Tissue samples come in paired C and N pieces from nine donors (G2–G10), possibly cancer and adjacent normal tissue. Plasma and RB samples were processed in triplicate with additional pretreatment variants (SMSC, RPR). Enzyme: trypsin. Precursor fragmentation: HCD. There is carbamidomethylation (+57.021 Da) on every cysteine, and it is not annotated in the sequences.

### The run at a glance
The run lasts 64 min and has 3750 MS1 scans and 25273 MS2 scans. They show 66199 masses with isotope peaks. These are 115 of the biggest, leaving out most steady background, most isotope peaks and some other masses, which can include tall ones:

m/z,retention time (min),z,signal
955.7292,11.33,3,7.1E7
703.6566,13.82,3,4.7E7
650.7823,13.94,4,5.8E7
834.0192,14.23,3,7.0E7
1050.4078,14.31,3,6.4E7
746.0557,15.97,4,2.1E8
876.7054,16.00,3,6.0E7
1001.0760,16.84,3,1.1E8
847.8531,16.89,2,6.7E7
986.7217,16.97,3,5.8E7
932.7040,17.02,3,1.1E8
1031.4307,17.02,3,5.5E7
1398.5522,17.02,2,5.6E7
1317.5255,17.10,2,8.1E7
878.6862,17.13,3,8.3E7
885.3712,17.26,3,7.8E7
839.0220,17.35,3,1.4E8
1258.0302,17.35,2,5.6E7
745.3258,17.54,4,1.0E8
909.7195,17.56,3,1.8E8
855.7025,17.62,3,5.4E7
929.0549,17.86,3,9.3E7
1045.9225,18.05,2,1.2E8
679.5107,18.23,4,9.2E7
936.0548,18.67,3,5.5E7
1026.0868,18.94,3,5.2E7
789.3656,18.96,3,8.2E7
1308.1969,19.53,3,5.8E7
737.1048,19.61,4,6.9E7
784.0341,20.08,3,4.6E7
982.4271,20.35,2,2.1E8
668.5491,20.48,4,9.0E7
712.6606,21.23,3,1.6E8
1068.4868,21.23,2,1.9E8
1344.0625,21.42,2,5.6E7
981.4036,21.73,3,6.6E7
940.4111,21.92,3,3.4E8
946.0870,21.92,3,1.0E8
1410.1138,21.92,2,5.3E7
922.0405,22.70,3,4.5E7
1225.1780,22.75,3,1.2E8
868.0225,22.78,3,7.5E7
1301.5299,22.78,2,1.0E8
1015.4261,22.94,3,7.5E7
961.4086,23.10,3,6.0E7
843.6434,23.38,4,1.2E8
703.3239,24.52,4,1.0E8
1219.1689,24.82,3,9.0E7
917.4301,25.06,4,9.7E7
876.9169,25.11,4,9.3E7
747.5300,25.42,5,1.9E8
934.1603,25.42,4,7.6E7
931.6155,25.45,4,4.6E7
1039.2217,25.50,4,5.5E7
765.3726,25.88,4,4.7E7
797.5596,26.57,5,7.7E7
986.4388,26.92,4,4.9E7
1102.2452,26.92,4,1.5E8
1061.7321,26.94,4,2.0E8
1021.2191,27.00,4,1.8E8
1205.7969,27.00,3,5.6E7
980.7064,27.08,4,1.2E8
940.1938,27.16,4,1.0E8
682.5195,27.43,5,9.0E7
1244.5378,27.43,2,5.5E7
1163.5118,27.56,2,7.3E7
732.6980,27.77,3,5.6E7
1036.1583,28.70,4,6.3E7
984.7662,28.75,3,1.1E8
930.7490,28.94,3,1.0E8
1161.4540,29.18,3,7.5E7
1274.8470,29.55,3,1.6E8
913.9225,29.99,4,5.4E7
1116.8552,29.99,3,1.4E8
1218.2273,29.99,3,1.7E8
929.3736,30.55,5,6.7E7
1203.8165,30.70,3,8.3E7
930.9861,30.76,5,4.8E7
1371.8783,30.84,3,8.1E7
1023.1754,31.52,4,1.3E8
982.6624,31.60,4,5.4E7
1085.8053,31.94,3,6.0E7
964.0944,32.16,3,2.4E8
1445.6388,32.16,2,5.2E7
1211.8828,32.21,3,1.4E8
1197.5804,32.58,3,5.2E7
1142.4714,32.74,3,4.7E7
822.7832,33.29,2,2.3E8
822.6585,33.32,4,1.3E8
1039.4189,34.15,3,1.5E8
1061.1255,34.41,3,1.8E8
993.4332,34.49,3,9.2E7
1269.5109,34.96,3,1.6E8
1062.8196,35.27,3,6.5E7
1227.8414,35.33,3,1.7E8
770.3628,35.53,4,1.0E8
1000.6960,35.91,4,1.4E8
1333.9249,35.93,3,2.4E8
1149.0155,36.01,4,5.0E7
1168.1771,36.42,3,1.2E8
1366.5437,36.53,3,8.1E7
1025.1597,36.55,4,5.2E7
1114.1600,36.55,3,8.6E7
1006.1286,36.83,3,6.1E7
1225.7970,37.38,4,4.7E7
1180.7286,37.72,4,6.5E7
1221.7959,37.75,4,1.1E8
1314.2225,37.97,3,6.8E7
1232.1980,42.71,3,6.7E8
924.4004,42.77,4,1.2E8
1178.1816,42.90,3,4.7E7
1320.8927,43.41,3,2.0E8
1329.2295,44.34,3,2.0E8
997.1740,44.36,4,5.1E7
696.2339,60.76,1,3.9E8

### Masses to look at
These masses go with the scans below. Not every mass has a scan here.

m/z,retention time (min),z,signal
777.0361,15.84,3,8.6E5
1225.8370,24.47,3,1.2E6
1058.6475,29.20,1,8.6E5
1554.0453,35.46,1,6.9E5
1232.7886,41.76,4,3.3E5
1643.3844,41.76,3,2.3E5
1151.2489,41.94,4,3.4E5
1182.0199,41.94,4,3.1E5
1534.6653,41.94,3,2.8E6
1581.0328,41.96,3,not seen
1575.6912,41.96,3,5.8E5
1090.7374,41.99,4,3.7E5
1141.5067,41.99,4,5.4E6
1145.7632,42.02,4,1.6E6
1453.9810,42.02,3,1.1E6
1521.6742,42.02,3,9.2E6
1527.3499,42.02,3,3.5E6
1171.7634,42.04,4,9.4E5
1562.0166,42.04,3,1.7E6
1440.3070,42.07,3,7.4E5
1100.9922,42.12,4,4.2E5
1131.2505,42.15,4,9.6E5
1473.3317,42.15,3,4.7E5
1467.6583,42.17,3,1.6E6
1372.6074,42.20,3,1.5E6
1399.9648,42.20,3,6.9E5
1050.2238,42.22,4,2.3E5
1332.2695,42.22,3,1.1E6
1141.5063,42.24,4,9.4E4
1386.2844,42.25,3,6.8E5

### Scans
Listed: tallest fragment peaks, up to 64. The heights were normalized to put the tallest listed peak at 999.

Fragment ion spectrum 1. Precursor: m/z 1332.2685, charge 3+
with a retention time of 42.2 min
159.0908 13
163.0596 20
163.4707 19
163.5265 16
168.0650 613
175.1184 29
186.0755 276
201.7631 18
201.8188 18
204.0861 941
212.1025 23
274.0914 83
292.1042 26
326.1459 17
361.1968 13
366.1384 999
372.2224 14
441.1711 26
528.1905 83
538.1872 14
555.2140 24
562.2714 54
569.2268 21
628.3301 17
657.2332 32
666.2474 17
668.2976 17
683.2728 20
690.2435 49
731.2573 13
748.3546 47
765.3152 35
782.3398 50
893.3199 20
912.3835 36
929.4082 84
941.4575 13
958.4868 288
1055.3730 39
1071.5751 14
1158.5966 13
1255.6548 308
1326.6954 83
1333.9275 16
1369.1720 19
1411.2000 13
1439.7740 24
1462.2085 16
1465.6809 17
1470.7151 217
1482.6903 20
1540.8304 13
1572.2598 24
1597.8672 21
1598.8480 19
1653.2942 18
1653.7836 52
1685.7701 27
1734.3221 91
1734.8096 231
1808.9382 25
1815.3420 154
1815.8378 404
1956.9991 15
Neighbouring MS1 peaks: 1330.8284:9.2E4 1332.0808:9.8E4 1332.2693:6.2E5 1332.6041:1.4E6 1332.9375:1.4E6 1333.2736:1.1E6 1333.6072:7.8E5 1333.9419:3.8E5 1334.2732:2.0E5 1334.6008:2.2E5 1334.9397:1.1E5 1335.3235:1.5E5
Peak labels: y1+ 175.1184; y2+ 361.1968; y5+ 562.2714; y6+ 748.3546; y8+ 958.4868; y9+ 1071.5751; y10+ 1158.5966; y11+ 1255.6548; y11++ 628.3301; y12+ 1326.6954; y13+ 1439.7740; y14+ 1540.8304; y17+ 1808.9382; b2+ 212.1025; b3+ 326.1459; b5+ 555.2140; b6+ 683.2728; b7+ 782.3398; b8+ 929.4082; b14+ 1482.6903; y8-NH3+ 941.4575; b5-NH3+ 538.1872; b6-NH3+ 666.2474; b7-NH3+ 765.3152; b8-NH3+ 912.3835; HexNAc-2H2O 168.0650; HexNAc-H2O 186.0755; HexNAc 204.0861; HexHexNAc 366.1384; Hex2HexNAc 528.1905; Y0++ 1369.1720; Y1++ 1470.7151; Y2++ 1572.2598; Y5++ 1815.3420; int. PNND 441.1711; int. PNNDQ 569.2268; int. PNNDQV 668.2976; imm W 159.0908; Y5++ 13C 1815.8378
Match: NPNNDQVFPNGTLAPSIPIWGGSWR plus an N-glycan near 1257 Da; its composition is open
Chance of being right: 90%

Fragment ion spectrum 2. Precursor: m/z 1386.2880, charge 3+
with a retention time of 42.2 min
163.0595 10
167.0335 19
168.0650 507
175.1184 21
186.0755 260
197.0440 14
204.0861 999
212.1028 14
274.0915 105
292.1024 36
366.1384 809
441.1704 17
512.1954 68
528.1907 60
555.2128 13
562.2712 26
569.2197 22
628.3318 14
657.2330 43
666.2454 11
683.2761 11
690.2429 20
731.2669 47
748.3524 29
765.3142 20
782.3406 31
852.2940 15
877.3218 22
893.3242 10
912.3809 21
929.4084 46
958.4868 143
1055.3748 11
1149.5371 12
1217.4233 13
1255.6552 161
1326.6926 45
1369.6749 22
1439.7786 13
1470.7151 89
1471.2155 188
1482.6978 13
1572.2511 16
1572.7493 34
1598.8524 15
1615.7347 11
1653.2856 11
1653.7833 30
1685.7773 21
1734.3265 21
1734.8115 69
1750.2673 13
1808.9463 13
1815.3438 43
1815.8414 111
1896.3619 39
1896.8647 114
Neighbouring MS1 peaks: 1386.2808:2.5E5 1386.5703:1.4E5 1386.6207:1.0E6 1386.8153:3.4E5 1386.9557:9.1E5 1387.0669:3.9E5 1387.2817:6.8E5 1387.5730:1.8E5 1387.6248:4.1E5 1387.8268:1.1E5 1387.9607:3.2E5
Peak labels: y1+ 175.1184; y5+ 562.2712; y6+ 748.3524; y8+ 958.4868; y11+ 1255.6552; y11++ 628.3318; y12+ 1326.6926; y13+ 1439.7786; y17+ 1808.9463; b2+ 212.1028; b5+ 555.2128; b6+ 683.2761; b7+ 782.3406; b8+ 929.4084; b14+ 1482.6978; b6-NH3+ 666.2454; b7-NH3+ 765.3142; b8-NH3+ 912.3809; HexNAc-2H2O 168.0650; HexNAc-H2O 186.0755; HexNAc 204.0861; HexHexNAc 366.1384; Hex2HexNAc 528.1907; Y1++ 1470.7151; Y2++ 1572.2511; Y3++ 1653.2856; Y5++ 1815.3438; int. PNND 441.1704; Y1++ 13C 1471.2155; Y2++ 13C 1572.7493; Y3++ 13C 1653.7833; Y5++ 13C 1815.8414
Match: NPNNDQVFPNGTLAPSIPIWGGSWR plus an N-glycan near 1420 Da; its composition is open
Chance of being right: 90%

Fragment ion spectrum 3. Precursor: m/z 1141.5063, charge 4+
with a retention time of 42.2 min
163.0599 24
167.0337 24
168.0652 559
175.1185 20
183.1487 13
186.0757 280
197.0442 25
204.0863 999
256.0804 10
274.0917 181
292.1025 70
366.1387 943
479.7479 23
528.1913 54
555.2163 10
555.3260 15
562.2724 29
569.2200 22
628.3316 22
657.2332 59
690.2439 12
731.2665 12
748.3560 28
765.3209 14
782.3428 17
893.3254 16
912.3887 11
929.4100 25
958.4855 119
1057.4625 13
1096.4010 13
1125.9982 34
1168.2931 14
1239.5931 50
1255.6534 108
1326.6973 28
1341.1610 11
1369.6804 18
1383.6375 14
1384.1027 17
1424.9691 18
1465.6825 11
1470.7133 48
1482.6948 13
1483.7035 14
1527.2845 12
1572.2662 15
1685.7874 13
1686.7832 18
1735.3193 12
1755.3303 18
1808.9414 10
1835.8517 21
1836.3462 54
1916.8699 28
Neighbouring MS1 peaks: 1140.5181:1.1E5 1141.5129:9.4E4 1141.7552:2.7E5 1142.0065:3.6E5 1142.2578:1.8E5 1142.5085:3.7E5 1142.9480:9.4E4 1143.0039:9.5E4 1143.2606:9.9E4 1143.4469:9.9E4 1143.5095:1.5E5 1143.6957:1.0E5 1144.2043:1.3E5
Peak labels: y1+ 175.1185; y5+ 562.2724; y6+ 748.3560; y8+ 958.4855; y8++ 479.7479; y11+ 1255.6534; y11++ 628.3316; y12+ 1326.6973; y17+ 1808.9414; b5+ 555.2163; b7+ 782.3428; b8+ 929.4100; b14+ 1482.6948; b7-NH3+ 765.3209; b8-NH3+ 912.3887; HexNAc-2H2O 168.0652; HexNAc-H2O 186.0757; HexNAc 204.0863; HexHexNAc 366.1387; Hex2HexNAc 528.1913; Y1++ 1470.7133; Y2++ 1572.2662; b14+ 13C 1483.7035
Match: NPNNDQVFPNGTLAPSIPIWGGSWR carrying about 1826 Da of N-glycan of unsettled composition
Chance of being right: 90%

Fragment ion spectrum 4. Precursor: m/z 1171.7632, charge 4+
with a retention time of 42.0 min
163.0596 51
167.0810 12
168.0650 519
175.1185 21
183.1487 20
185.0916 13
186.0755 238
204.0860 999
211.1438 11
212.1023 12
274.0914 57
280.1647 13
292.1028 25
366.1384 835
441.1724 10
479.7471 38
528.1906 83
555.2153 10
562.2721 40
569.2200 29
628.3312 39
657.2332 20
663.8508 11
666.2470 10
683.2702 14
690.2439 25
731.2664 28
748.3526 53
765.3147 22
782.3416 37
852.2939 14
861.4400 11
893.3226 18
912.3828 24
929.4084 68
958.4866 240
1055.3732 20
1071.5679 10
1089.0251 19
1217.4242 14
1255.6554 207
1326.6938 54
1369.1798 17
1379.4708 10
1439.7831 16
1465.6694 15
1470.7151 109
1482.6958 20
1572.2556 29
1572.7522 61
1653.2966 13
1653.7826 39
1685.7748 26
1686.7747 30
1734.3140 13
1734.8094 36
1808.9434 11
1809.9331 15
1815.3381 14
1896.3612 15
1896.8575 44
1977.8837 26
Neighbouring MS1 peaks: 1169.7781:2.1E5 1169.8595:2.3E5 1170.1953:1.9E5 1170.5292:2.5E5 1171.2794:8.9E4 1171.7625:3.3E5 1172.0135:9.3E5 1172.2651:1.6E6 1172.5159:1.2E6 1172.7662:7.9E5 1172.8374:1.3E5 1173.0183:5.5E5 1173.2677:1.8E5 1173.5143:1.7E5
Peak labels: y1+ 175.1185; y5+ 562.2721; y6+ 748.3526; y7+ 861.4400; y8+ 958.4866; y8++ 479.7471; y9+ 1071.5679; y11+ 1255.6554; y11++ 628.3312; y12+ 1326.6938; y12++ 663.8508; y13+ 1439.7831; y17+ 1808.9434; b2+ 212.1023; b5+ 555.2153; b6+ 683.2702; b7+ 782.3416; b8+ 929.4084; b14+ 1482.6958; b6-NH3+ 666.2470; b7-NH3+ 765.3147; b8-NH3+ 912.3828; b14-NH3+ 1465.6694; HexNAc-2H2O 168.0650; HexNAc-H2O 186.0755; HexNAc 204.0860; HexHexNAc 366.1384; Hex2HexNAc 528.1906; Y0++ 1369.1798; Y1++ 1470.7151; Y2++ 1572.2556; Y4++ 1734.3140; Y5++ 1815.3381; int. PS-H2O 167.0810; int. IP-CO 183.1487; int. PS 185.0916; int. IP 211.1438; int. PNND 441.1724; Y2++ 13C 1572.7522; Y4++ 13C 1734.8094; y17+ 13C 1809.9331
Match: NPNNDQVFPNGTLAPSIPIWGGSWR plus an N-glycan near 1947 Da; its composition is open
Chance of being right: 90%

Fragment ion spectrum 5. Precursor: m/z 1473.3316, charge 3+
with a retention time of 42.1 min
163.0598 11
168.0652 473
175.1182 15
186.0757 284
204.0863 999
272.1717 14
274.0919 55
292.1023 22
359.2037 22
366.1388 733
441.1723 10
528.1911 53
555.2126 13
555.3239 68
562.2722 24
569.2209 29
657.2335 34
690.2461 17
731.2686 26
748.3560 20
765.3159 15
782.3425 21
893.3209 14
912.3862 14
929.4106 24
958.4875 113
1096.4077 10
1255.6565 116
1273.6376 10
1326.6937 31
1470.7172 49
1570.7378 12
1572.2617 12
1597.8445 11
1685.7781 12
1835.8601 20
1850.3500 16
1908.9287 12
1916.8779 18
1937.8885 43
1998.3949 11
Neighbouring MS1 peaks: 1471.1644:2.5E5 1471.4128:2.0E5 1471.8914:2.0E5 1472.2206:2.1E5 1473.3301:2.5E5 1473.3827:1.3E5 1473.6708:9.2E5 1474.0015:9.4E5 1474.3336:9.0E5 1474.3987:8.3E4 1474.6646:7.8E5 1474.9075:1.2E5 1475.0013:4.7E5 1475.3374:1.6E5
Peak labels: y1+ 175.1182; y5+ 562.2722; y6+ 748.3560; y8+ 958.4875; y11+ 1255.6565; y12+ 1326.6937; y15+ 1597.8445; b5+ 555.2126; b7+ 782.3425; b8+ 929.4106; b7-NH3+ 765.3159; b8-NH3+ 912.3862; HexNAc-2H2O 168.0652; HexNAc-H2O 186.0757; HexNAc 204.0863; NeuAc-H2O 274.0919; NeuAc 292.1023; HexHexNAc 366.1388; Hex2HexNAc 528.1911; HexHexNAcNeuAc 657.2335; Y1++ 1470.7172; Y2++ 1572.2617; int. PNND 441.1723
Match: NPNNDQVFPNGTLAPSIPIWGGSWR plus an N-glycan near 1679 Da; its composition is open, taking the precursor as the M+2 isotope peak
Chance of being right: 90%

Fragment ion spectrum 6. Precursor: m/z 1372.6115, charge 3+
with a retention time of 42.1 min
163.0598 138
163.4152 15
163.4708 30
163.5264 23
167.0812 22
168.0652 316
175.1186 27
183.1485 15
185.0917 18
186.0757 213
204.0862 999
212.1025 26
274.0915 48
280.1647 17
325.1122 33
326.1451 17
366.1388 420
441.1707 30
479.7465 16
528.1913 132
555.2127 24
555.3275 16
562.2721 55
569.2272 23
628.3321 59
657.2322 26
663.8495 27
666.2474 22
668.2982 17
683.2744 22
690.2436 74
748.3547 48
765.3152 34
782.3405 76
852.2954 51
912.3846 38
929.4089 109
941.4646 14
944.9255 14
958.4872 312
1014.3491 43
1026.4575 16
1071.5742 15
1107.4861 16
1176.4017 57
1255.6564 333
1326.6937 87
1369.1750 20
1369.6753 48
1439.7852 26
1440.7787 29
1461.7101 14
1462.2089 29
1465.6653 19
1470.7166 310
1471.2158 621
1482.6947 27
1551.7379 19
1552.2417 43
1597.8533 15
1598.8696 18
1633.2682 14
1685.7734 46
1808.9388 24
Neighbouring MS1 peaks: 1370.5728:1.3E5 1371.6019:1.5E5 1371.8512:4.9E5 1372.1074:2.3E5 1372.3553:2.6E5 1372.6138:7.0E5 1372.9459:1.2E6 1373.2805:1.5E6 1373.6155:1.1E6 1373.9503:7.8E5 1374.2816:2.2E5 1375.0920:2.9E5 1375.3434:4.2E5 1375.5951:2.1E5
Peak labels: y1+ 175.1186; y5+ 562.2721; y6+ 748.3547; y8+ 958.4872; y8++ 479.7465; y9+ 1071.5742; y11+ 1255.6564; y11++ 628.3321; y12+ 1326.6937; y12++ 663.8495; y13+ 1439.7852; y15+ 1597.8533; y17+ 1808.9388; b2+ 212.1025; b3+ 326.1451; b5+ 555.2127; b6+ 683.2744; b7+ 782.3405; b8+ 929.4089; b9+ 1026.4575; b14+ 1482.6947; y8-NH3+ 941.4646; b6-NH3+ 666.2474; b7-NH3+ 765.3152; b8-NH3+ 912.3846; b14-NH3+ 1465.6653; HexNAc-2H2O 168.0652; HexNAc-H2O 186.0757; HexNAc 204.0862; HexHexNAc 366.1388; Hex2HexNAc 528.1913; Y0++ 1369.1750; Y1++ 1470.7166; int. PS-H2O 167.0812; int. PS 185.0917; int. PNND 441.1707; int. PNNDQ 569.2272; int. PNNDQV 668.2982; Y0++ 13C 1369.6753; y13+ 13C 1440.7787; Y1++ 13C 1471.2158; y15+ 13C 1598.8696
Match: NPNNDQVFPNGTLAPSIPIWGGSWR with an N-glycan of about 1378 Da, composition not settled
Chance of being right: 90%

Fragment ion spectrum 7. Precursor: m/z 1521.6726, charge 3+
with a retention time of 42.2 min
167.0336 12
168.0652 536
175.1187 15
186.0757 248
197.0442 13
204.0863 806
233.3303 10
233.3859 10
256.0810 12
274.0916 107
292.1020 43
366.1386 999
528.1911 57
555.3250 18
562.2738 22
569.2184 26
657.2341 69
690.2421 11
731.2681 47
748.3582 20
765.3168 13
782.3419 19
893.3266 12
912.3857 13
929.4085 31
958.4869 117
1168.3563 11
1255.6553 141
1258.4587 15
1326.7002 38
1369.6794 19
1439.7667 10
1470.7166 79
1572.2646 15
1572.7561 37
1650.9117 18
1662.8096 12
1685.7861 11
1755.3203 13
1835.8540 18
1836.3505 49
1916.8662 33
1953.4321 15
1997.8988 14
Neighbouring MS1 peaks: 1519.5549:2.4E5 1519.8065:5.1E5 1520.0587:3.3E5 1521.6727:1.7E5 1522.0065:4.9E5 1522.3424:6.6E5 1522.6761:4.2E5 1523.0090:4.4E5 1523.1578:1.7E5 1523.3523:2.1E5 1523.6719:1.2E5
Peak labels: y1+ 175.1187; y5+ 562.2738; y6+ 748.3582; y8+ 958.4869; y11+ 1255.6553; y12+ 1326.7002; y13+ 1439.7667; b7+ 782.3419; b8+ 929.4085; b7-NH3+ 765.3168; b8-NH3+ 912.3857; HexNAc-2H2O 168.0652; HexNAc-H2O 186.0757; HexNAc 204.0863; HexHexNAc 366.1386; Hex2HexNAc 528.1911; Y1++ 1470.7166; Y2++ 1572.2646; Y2++ 13C 1572.7561
Match: NPNNDQVFPNGTLAPSIPIWGGSWR plus an N-glycan near 1826 Da; its composition is open
Chance of being right: 90%

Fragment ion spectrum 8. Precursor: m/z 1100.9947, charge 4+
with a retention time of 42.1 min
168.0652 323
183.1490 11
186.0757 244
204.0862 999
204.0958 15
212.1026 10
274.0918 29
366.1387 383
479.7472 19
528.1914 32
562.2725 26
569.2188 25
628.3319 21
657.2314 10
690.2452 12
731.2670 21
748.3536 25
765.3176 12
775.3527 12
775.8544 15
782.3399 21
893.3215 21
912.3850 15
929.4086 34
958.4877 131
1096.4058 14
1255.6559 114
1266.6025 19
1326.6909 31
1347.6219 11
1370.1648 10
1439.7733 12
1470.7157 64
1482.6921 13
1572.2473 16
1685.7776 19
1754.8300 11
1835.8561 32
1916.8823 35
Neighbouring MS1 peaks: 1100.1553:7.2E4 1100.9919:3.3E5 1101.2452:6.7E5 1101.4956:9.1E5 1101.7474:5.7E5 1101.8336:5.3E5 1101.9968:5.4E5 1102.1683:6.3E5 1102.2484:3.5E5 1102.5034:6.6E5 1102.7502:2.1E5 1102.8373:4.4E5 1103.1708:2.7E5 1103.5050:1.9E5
Peak labels: y5+ 562.2725; y6+ 748.3536; y8+ 958.4877; y8++ 479.7472; y11+ 1255.6559; y11++ 628.3319; y12+ 1326.6909; y13+ 1439.7733; b2+ 212.1026; b7+ 782.3399; b8+ 929.4086; b14+ 1482.6921; b7-NH3+ 765.3176; b8-NH3+ 912.3850; HexNAc-2H2O 168.0652; HexNAc-H2O 186.0757; HexNAc 204.0862; HexHexNAc 366.1387; Hex2HexNAc 528.1914; Y1++ 1470.7157; Y2++ 1572.2473
Match: NPNNDQVFPN[Glycan:HexNAc5Hex4]GTLAPSIPIWGGSWR
Chance of being right: 90%

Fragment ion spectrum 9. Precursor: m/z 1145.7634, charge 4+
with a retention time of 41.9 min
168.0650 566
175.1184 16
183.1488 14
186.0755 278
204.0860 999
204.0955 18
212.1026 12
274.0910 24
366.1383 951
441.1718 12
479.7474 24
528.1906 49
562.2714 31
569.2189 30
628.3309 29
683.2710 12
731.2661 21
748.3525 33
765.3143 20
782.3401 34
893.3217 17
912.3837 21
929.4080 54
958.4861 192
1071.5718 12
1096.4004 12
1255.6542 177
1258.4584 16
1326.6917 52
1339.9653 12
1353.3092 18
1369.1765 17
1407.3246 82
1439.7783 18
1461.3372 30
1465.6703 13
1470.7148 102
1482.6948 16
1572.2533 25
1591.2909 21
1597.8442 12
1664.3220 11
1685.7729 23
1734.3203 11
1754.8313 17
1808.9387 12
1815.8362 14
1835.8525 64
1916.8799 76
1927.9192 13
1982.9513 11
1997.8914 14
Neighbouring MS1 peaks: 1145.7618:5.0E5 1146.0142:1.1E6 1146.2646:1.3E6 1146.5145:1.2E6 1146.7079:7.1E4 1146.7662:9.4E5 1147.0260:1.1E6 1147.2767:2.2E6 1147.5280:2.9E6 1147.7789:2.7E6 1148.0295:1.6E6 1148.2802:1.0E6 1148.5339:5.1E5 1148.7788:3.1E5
Peak labels: y1+ 175.1184; y5+ 562.2714; y6+ 748.3525; y8+ 958.4861; y8++ 479.7474; y9+ 1071.5718; y11+ 1255.6542; y11++ 628.3309; y12+ 1326.6917; y13+ 1439.7783; y15+ 1597.8442; y17+ 1808.9387; b2+ 212.1026; b6+ 683.2710; b7+ 782.3401; b8+ 929.4080; b14+ 1482.6948; b7-NH3+ 765.3143; b8-NH3+ 912.3837; b14-NH3+ 1465.6703; HexNAc-2H2O 168.0650; HexNAc-H2O 186.0755; HexNAc 204.0860; NeuAc-H2O 274.0910; HexHexNAc 366.1383; Hex2HexNAc 528.1906; Y0++ 1369.1765; Y1++ 1470.7148; Y2++ 1572.2533; int. PNND 441.1718
Match: NPNNDQVFPNGTLAPSIPIWGGSWR, glycosylated (about 1841 Da of glycan, composition uncertain), taking the precursor as the M+2 isotope peak
Chance of being right: 90%

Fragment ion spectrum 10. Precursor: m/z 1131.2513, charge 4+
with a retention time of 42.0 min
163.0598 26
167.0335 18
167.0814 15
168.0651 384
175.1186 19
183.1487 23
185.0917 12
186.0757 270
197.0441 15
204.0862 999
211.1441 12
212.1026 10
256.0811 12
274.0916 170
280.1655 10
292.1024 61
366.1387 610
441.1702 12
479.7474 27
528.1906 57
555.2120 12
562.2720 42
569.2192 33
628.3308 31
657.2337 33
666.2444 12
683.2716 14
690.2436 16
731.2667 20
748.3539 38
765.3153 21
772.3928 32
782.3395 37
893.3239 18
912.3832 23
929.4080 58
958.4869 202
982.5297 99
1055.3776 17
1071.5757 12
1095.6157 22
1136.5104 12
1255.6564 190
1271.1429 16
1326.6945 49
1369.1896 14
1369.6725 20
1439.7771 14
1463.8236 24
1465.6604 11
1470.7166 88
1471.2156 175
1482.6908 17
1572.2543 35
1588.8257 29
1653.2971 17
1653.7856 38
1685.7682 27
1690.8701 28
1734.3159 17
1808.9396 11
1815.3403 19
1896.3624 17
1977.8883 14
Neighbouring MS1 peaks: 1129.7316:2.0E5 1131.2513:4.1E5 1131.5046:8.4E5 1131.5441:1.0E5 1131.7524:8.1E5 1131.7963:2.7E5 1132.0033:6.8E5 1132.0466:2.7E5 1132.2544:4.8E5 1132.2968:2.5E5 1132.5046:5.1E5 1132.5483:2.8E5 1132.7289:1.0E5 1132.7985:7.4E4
Peak labels: y1+ 175.1186; y5+ 562.2720; y6+ 748.3539; y8+ 958.4869; y8++ 479.7474; y9+ 1071.5757; y11+ 1255.6564; y11++ 628.3308; y12+ 1326.6945; y13+ 1439.7771; y17+ 1808.9396; b2+ 212.1026; b5+ 555.2120; b6+ 683.2716; b7+ 782.3395; b8+ 929.4080; b14+ 1482.6908; b6-NH3+ 666.2444; b7-NH3+ 765.3153; b8-NH3+ 912.3832; b14-NH3+ 1465.6604; HexNAc-2H2O 168.0651; HexNAc-H2O 186.0757; HexNAc 204.0862; HexHexNAc 366.1387; Hex2HexNAc 528.1906; Y1++ 1470.7166; Y2++ 1572.2543; Y4++ 1734.3159; Y5++ 1815.3403; int. PS-H2O 167.0814; int. IP-CO 183.1487; int. PS 185.0917; int. IP 211.1441; int. PNND 441.1702; Y1++ 13C 1471.2156
Match: NPNNDQVFPNGTLAPSIPIWGGSWR, glycosylated (about 1785 Da of glycan, composition uncertain)
Chance of being right: 90%

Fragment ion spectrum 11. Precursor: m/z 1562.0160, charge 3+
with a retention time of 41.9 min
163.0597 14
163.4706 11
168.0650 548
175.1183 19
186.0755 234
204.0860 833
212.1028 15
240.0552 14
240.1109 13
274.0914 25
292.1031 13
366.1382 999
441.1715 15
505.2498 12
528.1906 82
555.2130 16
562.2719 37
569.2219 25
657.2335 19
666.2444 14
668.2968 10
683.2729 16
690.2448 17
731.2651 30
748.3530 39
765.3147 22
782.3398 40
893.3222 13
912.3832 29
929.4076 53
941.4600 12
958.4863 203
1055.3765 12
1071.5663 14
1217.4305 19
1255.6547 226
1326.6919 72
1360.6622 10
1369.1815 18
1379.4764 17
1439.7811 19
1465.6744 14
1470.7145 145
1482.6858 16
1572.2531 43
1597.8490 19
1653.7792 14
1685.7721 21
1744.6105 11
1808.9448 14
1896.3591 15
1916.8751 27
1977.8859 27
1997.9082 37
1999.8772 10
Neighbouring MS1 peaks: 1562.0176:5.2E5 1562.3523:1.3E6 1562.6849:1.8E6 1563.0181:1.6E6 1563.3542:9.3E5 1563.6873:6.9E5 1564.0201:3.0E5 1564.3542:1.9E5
Peak labels: y1+ 175.1183; y4+ 505.2498; y5+ 562.2719; y6+ 748.3530; y8+ 958.4863; y9+ 1071.5663; y11+ 1255.6547; y12+ 1326.6919; y13+ 1439.7811; y15+ 1597.8490; y17+ 1808.9448; b2+ 212.1028; b5+ 555.2130; b6+ 683.2729; b7+ 782.3398; b8+ 929.4076; b14+ 1482.6858; y8-NH3+ 941.4600; b6-NH3+ 666.2444; b7-NH3+ 765.3147; b8-NH3+ 912.3832; b14-NH3+ 1465.6744; HexNAc-2H2O 168.0650; HexNAc-H2O 186.0755; HexNAc 204.0860; HexHexNAc 366.1382; Hex2HexNAc 528.1906; Y0++ 1369.1815; Y1++ 1470.7145; Y2++ 1572.2531; int. PNND 441.1715; int. PNNDQV 668.2968
Match: NPNNDQVFPNGTLAPSIPIWGGSWR with an N-glycan of about 1947 Da, composition not settled
Chance of being right: 90%

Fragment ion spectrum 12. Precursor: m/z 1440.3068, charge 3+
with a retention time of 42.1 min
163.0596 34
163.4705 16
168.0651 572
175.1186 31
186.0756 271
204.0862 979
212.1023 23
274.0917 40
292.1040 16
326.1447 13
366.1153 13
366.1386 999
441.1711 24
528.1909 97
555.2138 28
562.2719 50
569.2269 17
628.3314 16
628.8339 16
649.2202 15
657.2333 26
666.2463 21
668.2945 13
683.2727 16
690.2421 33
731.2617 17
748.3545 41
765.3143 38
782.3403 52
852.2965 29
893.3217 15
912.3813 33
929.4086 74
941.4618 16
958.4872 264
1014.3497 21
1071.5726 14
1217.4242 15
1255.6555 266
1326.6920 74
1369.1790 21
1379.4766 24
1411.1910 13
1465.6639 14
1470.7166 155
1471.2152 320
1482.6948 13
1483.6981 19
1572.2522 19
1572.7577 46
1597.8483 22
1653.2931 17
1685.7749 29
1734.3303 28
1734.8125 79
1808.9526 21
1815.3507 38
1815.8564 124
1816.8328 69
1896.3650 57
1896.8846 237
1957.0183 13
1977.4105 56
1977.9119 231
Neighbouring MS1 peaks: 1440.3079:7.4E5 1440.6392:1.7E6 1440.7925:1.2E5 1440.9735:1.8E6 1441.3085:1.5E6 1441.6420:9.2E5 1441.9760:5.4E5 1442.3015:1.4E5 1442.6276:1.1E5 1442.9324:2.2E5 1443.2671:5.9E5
Peak labels: y1+ 175.1186; y5+ 562.2719; y6+ 748.3545; y8+ 958.4872; y9+ 1071.5726; y11+ 1255.6555; y11++ 628.3314; y12+ 1326.6920; y15+ 1597.8483; y17+ 1808.9526; b2+ 212.1023; b3+ 326.1447; b5+ 555.2138; b6+ 683.2727; b7+ 782.3403; b8+ 929.4086; b14+ 1482.6948; y8-NH3+ 941.4618; b6-NH3+ 666.2463; b7-NH3+ 765.3143; b8-NH3+ 912.3813; b14-NH3+ 1465.6639; HexNAc-2H2O 168.0651; HexNAc-H2O 186.0756; HexNAc 204.0862; HexHexNAc 366.1386; Hex2HexNAc 528.1909; Y0++ 1369.1790; Y1++ 1470.7166; Y2++ 1572.2522; Y3++ 1653.2931; int. PNND 441.1711; int. PNNDQ 569.2269; int. PNNDQV 668.2945; y11++ 13C 628.8339; Y1++ 13C 1471.2152; b14+ 13C 1483.6981; Y2++ 13C 1572.7577
Match: NPNNDQVFPNGTLAPSIPIWGGSWR carrying about 1582 Da of N-glycan of unsettled composition
Chance of being right: 90%

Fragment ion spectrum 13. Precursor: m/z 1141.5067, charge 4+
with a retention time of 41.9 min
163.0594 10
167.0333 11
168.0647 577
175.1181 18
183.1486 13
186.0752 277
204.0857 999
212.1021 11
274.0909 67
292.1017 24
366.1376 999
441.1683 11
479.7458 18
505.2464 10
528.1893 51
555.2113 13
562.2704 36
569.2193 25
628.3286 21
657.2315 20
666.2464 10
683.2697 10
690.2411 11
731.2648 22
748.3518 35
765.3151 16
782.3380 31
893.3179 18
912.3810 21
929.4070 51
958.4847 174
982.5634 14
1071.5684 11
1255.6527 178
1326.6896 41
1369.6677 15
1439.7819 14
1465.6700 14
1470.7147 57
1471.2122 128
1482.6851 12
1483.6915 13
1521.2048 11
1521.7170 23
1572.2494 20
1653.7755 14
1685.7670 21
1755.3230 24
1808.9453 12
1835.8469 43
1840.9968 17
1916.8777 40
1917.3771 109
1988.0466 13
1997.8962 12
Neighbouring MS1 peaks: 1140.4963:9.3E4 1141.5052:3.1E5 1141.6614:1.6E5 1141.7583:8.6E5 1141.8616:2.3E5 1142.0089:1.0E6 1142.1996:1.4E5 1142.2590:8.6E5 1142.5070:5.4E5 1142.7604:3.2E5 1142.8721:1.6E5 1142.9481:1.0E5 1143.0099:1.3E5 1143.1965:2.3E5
Peak labels: y1+ 175.1181; y4+ 505.2464; y5+ 562.2704; y6+ 748.3518; y8+ 958.4847; y8++ 479.7458; y9+ 1071.5684; y11+ 1255.6527; y11++ 628.3286; y12+ 1326.6896; y13+ 1439.7819; y17+ 1808.9453; b2+ 212.1021; b5+ 555.2113; b6+ 683.2697; b7+ 782.3380; b8+ 929.4070; b14+ 1482.6851; b6-NH3+ 666.2464; b7-NH3+ 765.3151; b8-NH3+ 912.3810; b14-NH3+ 1465.6700; HexNAc-2H2O 168.0647; HexNAc-H2O 186.0752; HexNAc 204.0857; HexHexNAc 366.1376; Hex2HexNAc 528.1893; Y1++ 1470.7147; Y2++ 1572.2494; int. PNND 441.1683; Y1++ 13C 1471.2122; b14+ 13C 1483.6915
Match: NPNNDQVFPNGTLAPSIPIWGGSWR with an N-glycan of about 1826 Da, composition not settled
Chance of being right: 90%

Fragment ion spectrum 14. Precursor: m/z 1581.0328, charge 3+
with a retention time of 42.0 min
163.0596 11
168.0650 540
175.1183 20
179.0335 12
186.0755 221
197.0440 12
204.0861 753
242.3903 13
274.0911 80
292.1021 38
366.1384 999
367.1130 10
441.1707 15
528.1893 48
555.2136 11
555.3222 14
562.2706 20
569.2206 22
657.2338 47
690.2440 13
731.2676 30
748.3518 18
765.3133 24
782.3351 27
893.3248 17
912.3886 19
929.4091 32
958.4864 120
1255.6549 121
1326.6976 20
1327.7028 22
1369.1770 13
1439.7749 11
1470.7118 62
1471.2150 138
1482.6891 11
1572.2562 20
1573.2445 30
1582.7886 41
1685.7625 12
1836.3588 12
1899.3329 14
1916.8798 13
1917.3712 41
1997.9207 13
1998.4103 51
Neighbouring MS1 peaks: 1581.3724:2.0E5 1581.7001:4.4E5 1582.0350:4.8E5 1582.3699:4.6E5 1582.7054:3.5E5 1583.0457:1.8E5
Peak labels: y1+ 175.1183; y5+ 562.2706; y6+ 748.3518; y8+ 958.4864; y11+ 1255.6549; y12+ 1326.6976; y13+ 1439.7749; b5+ 555.2136; b7+ 782.3351; b8+ 929.4091; b14+ 1482.6891; b7-NH3+ 765.3133; b8-NH3+ 912.3886; HexNAc-2H2O 168.0650; HexNAc-H2O 186.0755; HexNAc 204.0861; NeuAc-H2O 274.0911; NeuAc 292.1021; HexHexNAc 366.1384; Hex2HexNAc 528.1893; HexHexNAcNeuAc 657.2338; Y0++ 1369.1770; Y1++ 1470.7118; Y2++ 1572.2562; int. PNND 441.1707; y12+ 13C 1327.7028; Y1++ 13C 1471.2150
Match: NPNNDQVFPNGTLAPSIPIWGGSWR, glycosylated (about 2003 Da of glycan, composition uncertain), taking the precursor as the M+1 isotope peak
Chance of being right: 90%

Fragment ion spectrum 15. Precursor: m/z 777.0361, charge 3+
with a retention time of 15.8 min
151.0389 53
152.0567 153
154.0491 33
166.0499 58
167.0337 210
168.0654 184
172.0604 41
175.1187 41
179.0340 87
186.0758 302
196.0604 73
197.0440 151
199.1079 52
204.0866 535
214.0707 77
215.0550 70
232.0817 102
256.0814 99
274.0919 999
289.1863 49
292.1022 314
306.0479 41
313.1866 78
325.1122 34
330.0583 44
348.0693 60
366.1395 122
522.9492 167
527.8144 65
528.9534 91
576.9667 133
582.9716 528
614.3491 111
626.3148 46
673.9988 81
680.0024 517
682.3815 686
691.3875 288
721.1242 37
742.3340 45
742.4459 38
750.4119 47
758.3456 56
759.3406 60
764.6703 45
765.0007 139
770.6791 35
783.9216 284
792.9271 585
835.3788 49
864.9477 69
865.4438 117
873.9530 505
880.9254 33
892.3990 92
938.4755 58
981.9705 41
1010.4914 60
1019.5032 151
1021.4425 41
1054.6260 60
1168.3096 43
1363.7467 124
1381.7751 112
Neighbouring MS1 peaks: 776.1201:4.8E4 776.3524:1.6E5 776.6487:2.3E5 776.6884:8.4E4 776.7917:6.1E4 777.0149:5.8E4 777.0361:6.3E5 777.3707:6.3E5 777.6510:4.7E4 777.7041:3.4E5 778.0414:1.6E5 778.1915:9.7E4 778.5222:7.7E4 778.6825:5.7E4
Peak labels: -
Match: no peptide assigned

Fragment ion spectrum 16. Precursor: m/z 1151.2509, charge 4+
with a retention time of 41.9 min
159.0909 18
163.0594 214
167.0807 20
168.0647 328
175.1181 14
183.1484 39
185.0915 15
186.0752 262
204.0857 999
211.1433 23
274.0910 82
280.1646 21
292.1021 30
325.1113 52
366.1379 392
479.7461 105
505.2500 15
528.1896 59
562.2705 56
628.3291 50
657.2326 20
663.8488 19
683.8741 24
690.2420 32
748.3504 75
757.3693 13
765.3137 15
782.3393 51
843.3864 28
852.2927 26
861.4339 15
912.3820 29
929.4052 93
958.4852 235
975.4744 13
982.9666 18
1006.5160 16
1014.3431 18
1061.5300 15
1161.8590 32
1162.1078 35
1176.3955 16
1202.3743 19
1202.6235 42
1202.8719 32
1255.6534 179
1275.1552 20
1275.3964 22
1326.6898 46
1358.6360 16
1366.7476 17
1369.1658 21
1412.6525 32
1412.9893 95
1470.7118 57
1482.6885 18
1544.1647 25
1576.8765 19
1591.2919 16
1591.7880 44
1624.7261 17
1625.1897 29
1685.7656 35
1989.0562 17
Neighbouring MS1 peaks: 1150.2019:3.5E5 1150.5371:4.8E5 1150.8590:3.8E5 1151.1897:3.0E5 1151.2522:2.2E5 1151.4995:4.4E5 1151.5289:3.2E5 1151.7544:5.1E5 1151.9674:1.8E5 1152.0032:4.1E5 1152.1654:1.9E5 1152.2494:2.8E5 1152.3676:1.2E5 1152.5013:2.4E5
Peak labels: y1+ 175.1181; y4+ 505.2500; y5+ 562.2705; y6+ 748.3504; y7+ 861.4339; y8+ 958.4852; y8++ 479.7461; y11+ 1255.6534; y11++ 628.3291; y12+ 1326.6898; y12++ 663.8488; b7+ 782.3393; b8+ 929.4052; b14+ 1482.6885; b7-NH3+ 765.3137; b8-NH3+ 912.3820; HexNAc-2H2O 168.0647; HexNAc-H2O 186.0752; HexNAc 204.0857; HexHexNAc 366.1379; Hex2HexNAc 528.1896; Y0++ 1369.1658; Y1++ 1470.7118; int. PS-H2O 167.0807; int. IP-CO 183.1484; int. PS 185.0915; int. IP 211.1433; imm W 159.0909
Match: NPNNDQVFPNGTLAPSIPIWGGSWR carrying about 1865 Da of N-glycan of unsettled composition
Chance of being right: 90%

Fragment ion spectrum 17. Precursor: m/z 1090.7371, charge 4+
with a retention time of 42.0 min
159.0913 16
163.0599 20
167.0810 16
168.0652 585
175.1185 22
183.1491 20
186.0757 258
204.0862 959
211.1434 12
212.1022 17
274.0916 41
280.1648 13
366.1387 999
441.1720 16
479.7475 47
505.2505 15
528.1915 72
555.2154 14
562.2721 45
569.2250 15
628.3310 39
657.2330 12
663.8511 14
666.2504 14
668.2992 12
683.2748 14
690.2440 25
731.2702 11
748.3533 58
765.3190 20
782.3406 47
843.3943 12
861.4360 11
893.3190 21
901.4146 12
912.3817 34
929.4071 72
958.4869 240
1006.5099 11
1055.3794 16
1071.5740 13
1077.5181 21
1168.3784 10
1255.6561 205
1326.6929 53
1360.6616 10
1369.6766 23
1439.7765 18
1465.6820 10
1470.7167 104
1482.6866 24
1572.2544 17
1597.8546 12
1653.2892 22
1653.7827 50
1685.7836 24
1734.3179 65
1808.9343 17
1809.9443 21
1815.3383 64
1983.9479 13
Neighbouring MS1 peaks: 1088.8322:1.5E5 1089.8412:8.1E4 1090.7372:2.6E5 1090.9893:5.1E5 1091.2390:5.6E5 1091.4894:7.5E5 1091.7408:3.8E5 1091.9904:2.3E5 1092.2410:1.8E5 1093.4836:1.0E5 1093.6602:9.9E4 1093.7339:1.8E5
Peak labels: y1+ 175.1185; y4+ 505.2505; y5+ 562.2721; y6+ 748.3533; y7+ 861.4360; y8+ 958.4869; y8++ 479.7475; y9+ 1071.5740; y11+ 1255.6561; y11++ 628.3310; y12+ 1326.6929; y12++ 663.8511; y13+ 1439.7765; y15+ 1597.8546; y17+ 1808.9343; b2+ 212.1022; b5+ 555.2154; b6+ 683.2748; b7+ 782.3406; b8+ 929.4071; b14+ 1482.6866; b6-NH3+ 666.2504; b7-NH3+ 765.3190; b8-NH3+ 912.3817; a8+ 901.4146; HexNAc-2H2O 168.0652; HexNAc-H2O 186.0757; HexNAc 204.0862; HexHexNAc 366.1387; Hex2HexNAc 528.1915; Y1++ 1470.7167; Y2++ 1572.2544; Y3++ 1653.2892; Y4++ 1734.3179; Y5++ 1815.3383; int. IP-CO 183.1491; int. IP 211.1434; int. PNND 441.1720; int. PNNDQV 668.2992; imm W 159.0913; Y3++ 13C 1653.7827; y17+ 13C 1809.9443
Match: NPNNDQVFPN[Glycan:HexNAc4Hex5]GTLAPSIPIWGGSWR
Chance of being right: 90%

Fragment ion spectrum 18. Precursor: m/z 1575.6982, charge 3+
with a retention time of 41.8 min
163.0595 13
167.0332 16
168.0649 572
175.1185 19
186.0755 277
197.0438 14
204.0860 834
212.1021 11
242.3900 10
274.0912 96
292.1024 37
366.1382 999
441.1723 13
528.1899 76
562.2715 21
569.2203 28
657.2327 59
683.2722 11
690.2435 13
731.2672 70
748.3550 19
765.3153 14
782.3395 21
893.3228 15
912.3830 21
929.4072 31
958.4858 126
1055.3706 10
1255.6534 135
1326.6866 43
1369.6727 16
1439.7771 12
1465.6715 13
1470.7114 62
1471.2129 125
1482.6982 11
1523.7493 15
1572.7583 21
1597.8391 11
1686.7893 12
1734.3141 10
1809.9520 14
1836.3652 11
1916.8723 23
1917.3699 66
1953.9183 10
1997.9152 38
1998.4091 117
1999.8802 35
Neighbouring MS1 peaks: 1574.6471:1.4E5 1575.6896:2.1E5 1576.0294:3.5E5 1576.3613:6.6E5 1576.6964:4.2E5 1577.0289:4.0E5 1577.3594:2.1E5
Peak labels: y1+ 175.1185; y5+ 562.2715; y6+ 748.3550; y8+ 958.4858; y11+ 1255.6534; y12+ 1326.6866; y13+ 1439.7771; y15+ 1597.8391; b2+ 212.1021; b6+ 683.2722; b7+ 782.3395; b8+ 929.4072; b14+ 1482.6982; b7-NH3+ 765.3153; b8-NH3+ 912.3830; b14-NH3+ 1465.6715; HexNAc-2H2O 168.0649; HexNAc-H2O 186.0755; HexNAc 204.0860; HexHexNAc 366.1382; Hex2HexNAc 528.1899; Y1++ 1470.7114; Y4++ 1734.3141; int. PNND 441.1723; Y1++ 13C 1471.2129
Match: NPNNDQVFPNGTLAPSIPIWGGSWR, glycosylated (about 1988 Da of glycan, composition uncertain)
Chance of being right: 90%

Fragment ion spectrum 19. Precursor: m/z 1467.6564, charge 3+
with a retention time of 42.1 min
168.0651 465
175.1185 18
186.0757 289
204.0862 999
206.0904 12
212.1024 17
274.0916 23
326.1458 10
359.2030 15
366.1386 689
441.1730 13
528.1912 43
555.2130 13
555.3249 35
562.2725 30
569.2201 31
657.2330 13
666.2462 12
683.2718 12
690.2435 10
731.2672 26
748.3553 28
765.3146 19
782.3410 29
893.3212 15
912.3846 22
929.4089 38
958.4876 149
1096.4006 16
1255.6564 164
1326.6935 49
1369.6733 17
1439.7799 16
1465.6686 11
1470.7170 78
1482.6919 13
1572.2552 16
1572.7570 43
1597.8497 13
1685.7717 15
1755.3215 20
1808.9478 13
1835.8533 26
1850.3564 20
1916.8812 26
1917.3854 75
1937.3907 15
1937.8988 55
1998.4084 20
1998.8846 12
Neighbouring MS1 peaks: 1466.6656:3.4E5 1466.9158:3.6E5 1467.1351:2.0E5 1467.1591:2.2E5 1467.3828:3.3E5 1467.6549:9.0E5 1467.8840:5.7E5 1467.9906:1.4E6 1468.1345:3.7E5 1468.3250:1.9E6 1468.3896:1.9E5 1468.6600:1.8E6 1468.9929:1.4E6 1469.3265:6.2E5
Peak labels: y1+ 175.1185; y5+ 562.2725; y6+ 748.3553; y8+ 958.4876; y11+ 1255.6564; y12+ 1326.6935; y13+ 1439.7799; y15+ 1597.8497; y17+ 1808.9478; b2+ 212.1024; b3+ 326.1458; b5+ 555.2130; b6+ 683.2718; b7+ 782.3410; b8+ 929.4089; b14+ 1482.6919; b6-NH3+ 666.2462; b7-NH3+ 765.3146; b8-NH3+ 912.3846; b14-NH3+ 1465.6686; HexNAc-2H2O 168.0651; HexNAc-H2O 186.0757; HexNAc 204.0862; HexHexNAc 366.1386; Hex2HexNAc 528.1912; Y1++ 1470.7170; Y2++ 1572.2552; int. PNND 441.1730; Y2++ 13C 1572.7570
Match: NPNNDQVFPN[Glycan:HexNAc5Hex4]GTLAPSIPIWGGSWR
Chance of being right: 90%

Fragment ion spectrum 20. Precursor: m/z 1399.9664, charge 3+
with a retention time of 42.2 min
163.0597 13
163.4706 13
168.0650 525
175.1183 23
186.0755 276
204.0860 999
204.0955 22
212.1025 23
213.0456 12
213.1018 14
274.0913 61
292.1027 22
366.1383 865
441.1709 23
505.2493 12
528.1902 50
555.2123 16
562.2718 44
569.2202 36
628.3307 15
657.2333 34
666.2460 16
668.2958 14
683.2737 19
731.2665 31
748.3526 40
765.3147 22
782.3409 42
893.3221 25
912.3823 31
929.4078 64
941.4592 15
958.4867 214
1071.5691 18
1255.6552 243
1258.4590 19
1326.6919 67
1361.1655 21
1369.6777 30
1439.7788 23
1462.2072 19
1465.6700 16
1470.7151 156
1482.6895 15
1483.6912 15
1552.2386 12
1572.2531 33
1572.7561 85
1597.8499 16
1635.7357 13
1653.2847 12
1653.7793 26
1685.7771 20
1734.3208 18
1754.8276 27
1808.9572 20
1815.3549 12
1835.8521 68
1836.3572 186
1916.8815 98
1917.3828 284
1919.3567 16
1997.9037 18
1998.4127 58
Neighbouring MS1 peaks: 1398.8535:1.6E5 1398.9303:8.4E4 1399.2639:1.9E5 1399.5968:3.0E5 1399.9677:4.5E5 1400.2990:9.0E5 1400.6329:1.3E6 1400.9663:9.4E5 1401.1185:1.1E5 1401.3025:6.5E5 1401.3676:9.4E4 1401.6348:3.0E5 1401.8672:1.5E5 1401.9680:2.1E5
Peak labels: y1+ 175.1183; y4+ 505.2493; y5+ 562.2718; y6+ 748.3526; y8+ 958.4867; y9+ 1071.5691; y11+ 1255.6552; y11++ 628.3307; y12+ 1326.6919; y13+ 1439.7788; y15+ 1597.8499; b2+ 212.1025; b5+ 555.2123; b6+ 683.2737; b7+ 782.3409; b8+ 929.4078; b14+ 1482.6895; y8-NH3+ 941.4592; b6-NH3+ 666.2460; b7-NH3+ 765.3147; b8-NH3+ 912.3823; b14-NH3+ 1465.6700; HexNAc-2H2O 168.0650; HexNAc-H2O 186.0755; HexNAc 204.0860; HexHexNAc 366.1383; Hex2HexNAc 528.1902; Y1++ 1470.7151; Y2++ 1572.2531; Y3++ 1653.2847; Y4++ 1734.3208; int. PNND 441.1709; int. PNNDQV 668.2958; b14+ 13C 1483.6912; Y2++ 13C 1572.7561; Y3++ 13C 1653.7793
Match: NPNNDQVFPNGTLAPSIPIWGGSWR, glycosylated (about 1461 Da of glycan, composition uncertain)
Chance of being right: 90%

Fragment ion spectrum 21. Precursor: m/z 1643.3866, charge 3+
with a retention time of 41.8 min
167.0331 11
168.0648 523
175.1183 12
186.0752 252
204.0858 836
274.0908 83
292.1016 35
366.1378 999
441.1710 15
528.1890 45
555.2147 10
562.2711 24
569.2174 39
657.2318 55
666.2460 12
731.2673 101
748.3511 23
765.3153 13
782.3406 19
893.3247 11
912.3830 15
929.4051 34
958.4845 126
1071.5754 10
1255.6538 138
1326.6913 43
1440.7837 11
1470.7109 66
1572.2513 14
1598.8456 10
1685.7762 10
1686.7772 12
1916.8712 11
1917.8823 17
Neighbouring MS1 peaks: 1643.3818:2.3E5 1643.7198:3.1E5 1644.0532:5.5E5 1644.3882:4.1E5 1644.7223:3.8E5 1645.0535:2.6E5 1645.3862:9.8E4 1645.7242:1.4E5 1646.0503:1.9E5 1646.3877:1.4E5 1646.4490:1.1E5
Peak labels: y1+ 175.1183; y5+ 562.2711; y6+ 748.3511; y8+ 958.4845; y9+ 1071.5754; y11+ 1255.6538; y12+ 1326.6913; b5+ 555.2147; b7+ 782.3406; b8+ 929.4051; b6-NH3+ 666.2460; b7-NH3+ 765.3153; b8-NH3+ 912.3830; HexNAc-2H2O 168.0648; HexNAc-H2O 186.0752; HexNAc 204.0858; HexHexNAc 366.1378; Hex2HexNAc 528.1890; Y1++ 1470.7109; Y2++ 1572.2513; int. PNND 441.1710
Match: NPNNDQVFPNGTLAPSIPIWGGSWR, glycosylated (about 2191 Da of glycan, composition uncertain)
Chance of being right: 90%

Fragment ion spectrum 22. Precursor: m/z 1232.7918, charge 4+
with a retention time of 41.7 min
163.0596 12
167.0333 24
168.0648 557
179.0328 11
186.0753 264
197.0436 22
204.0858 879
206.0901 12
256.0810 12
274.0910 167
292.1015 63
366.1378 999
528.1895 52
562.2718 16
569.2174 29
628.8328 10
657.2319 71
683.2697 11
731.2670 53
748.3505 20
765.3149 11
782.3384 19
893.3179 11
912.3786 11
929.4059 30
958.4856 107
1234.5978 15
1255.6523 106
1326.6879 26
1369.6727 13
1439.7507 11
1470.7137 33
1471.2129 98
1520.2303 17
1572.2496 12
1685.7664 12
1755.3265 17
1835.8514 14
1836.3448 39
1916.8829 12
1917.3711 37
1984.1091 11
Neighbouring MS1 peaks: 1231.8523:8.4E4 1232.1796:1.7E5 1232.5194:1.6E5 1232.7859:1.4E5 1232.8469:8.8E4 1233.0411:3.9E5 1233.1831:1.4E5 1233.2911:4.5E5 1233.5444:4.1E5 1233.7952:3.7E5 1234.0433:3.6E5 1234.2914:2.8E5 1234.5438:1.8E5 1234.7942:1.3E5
Peak labels: y5+ 562.2718; y6+ 748.3505; y8+ 958.4856; y11+ 1255.6523; y12+ 1326.6879; b6+ 683.2697; b7+ 782.3384; b8+ 929.4059; b7-NH3+ 765.3149; b8-NH3+ 912.3786; HexNAc-2H2O 168.0648; HexNAc-H2O 186.0753; HexNAc 204.0858; HexHexNAc 366.1378; Hex2HexNAc 528.1895; Y1++ 1470.7137; Y2++ 1572.2496; Y1++ 13C 1471.2129
Match: NPNNDQVFPNGTLAPSIPIWGGSWR with an N-glycan of about 2191 Da, composition not settled
Chance of being right: 90%

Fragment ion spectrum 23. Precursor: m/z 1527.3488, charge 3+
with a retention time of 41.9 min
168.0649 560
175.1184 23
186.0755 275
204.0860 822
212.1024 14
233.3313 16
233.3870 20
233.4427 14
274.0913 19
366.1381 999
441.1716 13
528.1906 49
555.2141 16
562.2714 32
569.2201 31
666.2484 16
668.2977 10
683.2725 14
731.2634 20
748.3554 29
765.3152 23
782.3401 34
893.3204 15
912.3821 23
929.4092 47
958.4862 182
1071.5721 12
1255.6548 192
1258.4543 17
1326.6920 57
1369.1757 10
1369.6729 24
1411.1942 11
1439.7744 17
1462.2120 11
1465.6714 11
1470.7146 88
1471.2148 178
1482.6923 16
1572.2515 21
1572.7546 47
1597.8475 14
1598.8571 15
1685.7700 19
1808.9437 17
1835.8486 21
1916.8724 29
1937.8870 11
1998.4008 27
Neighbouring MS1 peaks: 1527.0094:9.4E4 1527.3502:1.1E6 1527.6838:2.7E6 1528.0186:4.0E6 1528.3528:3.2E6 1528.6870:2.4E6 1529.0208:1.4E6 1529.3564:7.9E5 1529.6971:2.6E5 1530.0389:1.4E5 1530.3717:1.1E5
Peak labels: y1+ 175.1184; y5+ 562.2714; y6+ 748.3554; y8+ 958.4862; y9+ 1071.5721; y11+ 1255.6548; y12+ 1326.6920; y13+ 1439.7744; y15+ 1597.8475; y17+ 1808.9437; b2+ 212.1024; b5+ 555.2141; b6+ 683.2725; b7+ 782.3401; b8+ 929.4092; b14+ 1482.6923; b6-NH3+ 666.2484; b7-NH3+ 765.3152; b8-NH3+ 912.3821; b14-NH3+ 1465.6714; HexNAc-2H2O 168.0649; HexNAc-H2O 186.0755; HexNAc 204.0860; NeuAc-H2O 274.0913; HexHexNAc 366.1381; Hex2HexNAc 528.1906; Y0++ 1369.1757; Y1++ 1470.7146; Y2++ 1572.2515; int. PNND 441.1716; int. PNNDQV 668.2977; Y0++ 13C 1369.6729; Y1++ 13C 1471.2148; Y2++ 13C 1572.7546; y15+ 13C 1598.8571
Match: NPNNDQVFPNGTLAPSIPIWGGSWR with an N-glycan of about 1841 Da, composition not settled, taking the precursor as the M+2 isotope peak
Chance of being right: 90%

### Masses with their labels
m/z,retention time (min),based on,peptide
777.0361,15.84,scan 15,no label
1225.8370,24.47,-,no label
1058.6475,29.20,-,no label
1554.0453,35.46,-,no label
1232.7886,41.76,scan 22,NPNNDQVFPNGTLAPSIPIWGGSWR carrying about 2191 Da of N-glycan of unsettled composition
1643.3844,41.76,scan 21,NPNNDQVFPNGTLAPSIPIWGGSWR carrying about 2191 Da of N-glycan of unsettled composition
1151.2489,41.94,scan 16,"NPNNDQVFPNGTLAPSIPIWGGSWR with an N-glycan of about 1865 Da, composition not settled"
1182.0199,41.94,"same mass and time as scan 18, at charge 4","NPNNDQVFPNGTLAPSIPIWGGSWR, glycosylated (about 1988 Da of glycan, composition uncertain)"
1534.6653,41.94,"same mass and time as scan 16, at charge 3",NPNNDQVFPNGTLAPSIPIWGGSWR carrying about 1865 Da of N-glycan of unsettled composition
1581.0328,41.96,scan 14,"NPNNDQVFPNGTLAPSIPIWGGSWR with an N-glycan of about 2003 Da, composition not settled, taking the precursor as the M+1 isotope peak"
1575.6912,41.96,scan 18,"NPNNDQVFPNGTLAPSIPIWGGSWR with an N-glycan of about 1988 Da, composition not settled"
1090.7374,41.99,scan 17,NPNNDQVFPN[Glycan:HexNAc4Hex5]GTLAPSIPIWGGSWR
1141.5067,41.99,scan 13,NPNNDQVFPNGTLAPSIPIWGGSWR plus an N-glycan near 1826 Da; its composition is open
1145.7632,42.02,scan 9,"NPNNDQVFPNGTLAPSIPIWGGSWR plus an N-glycan near 1841 Da; its composition is open, taking the precursor as the M+2 isotope peak"
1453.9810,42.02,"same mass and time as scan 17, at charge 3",NPNNDQVFPN[Glycan:HexNAc4Hex5]GTLAPSIPIWGGSWR
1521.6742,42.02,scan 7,"NPNNDQVFPNGTLAPSIPIWGGSWR with an N-glycan of about 1826 Da, composition not settled"
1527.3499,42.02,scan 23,"NPNNDQVFPNGTLAPSIPIWGGSWR plus an N-glycan near 1841 Da; its composition is open, taking the precursor as the M+2 isotope peak"
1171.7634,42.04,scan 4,"NPNNDQVFPNGTLAPSIPIWGGSWR with an N-glycan of about 1947 Da, composition not settled"
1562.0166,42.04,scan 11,NPNNDQVFPNGTLAPSIPIWGGSWR plus an N-glycan near 1947 Da; its composition is open
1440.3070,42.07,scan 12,NPNNDQVFPNGTLAPSIPIWGGSWR plus an N-glycan near 1582 Da; its composition is open
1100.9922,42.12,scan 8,NPNNDQVFPN[Glycan:HexNAc5Hex4]GTLAPSIPIWGGSWR
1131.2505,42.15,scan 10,"NPNNDQVFPNGTLAPSIPIWGGSWR with an N-glycan of about 1785 Da, composition not settled"
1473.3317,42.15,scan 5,"NPNNDQVFPNGTLAPSIPIWGGSWR plus an N-glycan near 1679 Da; its composition is open, taking the precursor as the M+2 isotope peak"
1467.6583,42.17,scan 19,NPNNDQVFPN[Glycan:HexNAc5Hex4]GTLAPSIPIWGGSWR
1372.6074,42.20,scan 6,NPNNDQVFPNGTLAPSIPIWGGSWR carrying about 1378 Da of N-glycan of unsettled composition
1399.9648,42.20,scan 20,NPNNDQVFPNGTLAPSIPIWGGSWR carrying about 1461 Da of N-glycan of unsettled composition
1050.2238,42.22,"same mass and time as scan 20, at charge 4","NPNNDQVFPNGTLAPSIPIWGGSWR with an N-glycan of about 1461 Da, composition not settled"
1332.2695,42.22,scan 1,"NPNNDQVFPNGTLAPSIPIWGGSWR, glycosylated (about 1257 Da of glycan, composition uncertain)"
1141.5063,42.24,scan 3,NPNNDQVFPNGTLAPSIPIWGGSWR carrying about 1826 Da of N-glycan of unsettled composition
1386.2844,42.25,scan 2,NPNNDQVFPNGTLAPSIPIWGGSWR carrying about 1420 Da of N-glycan of unsettled composition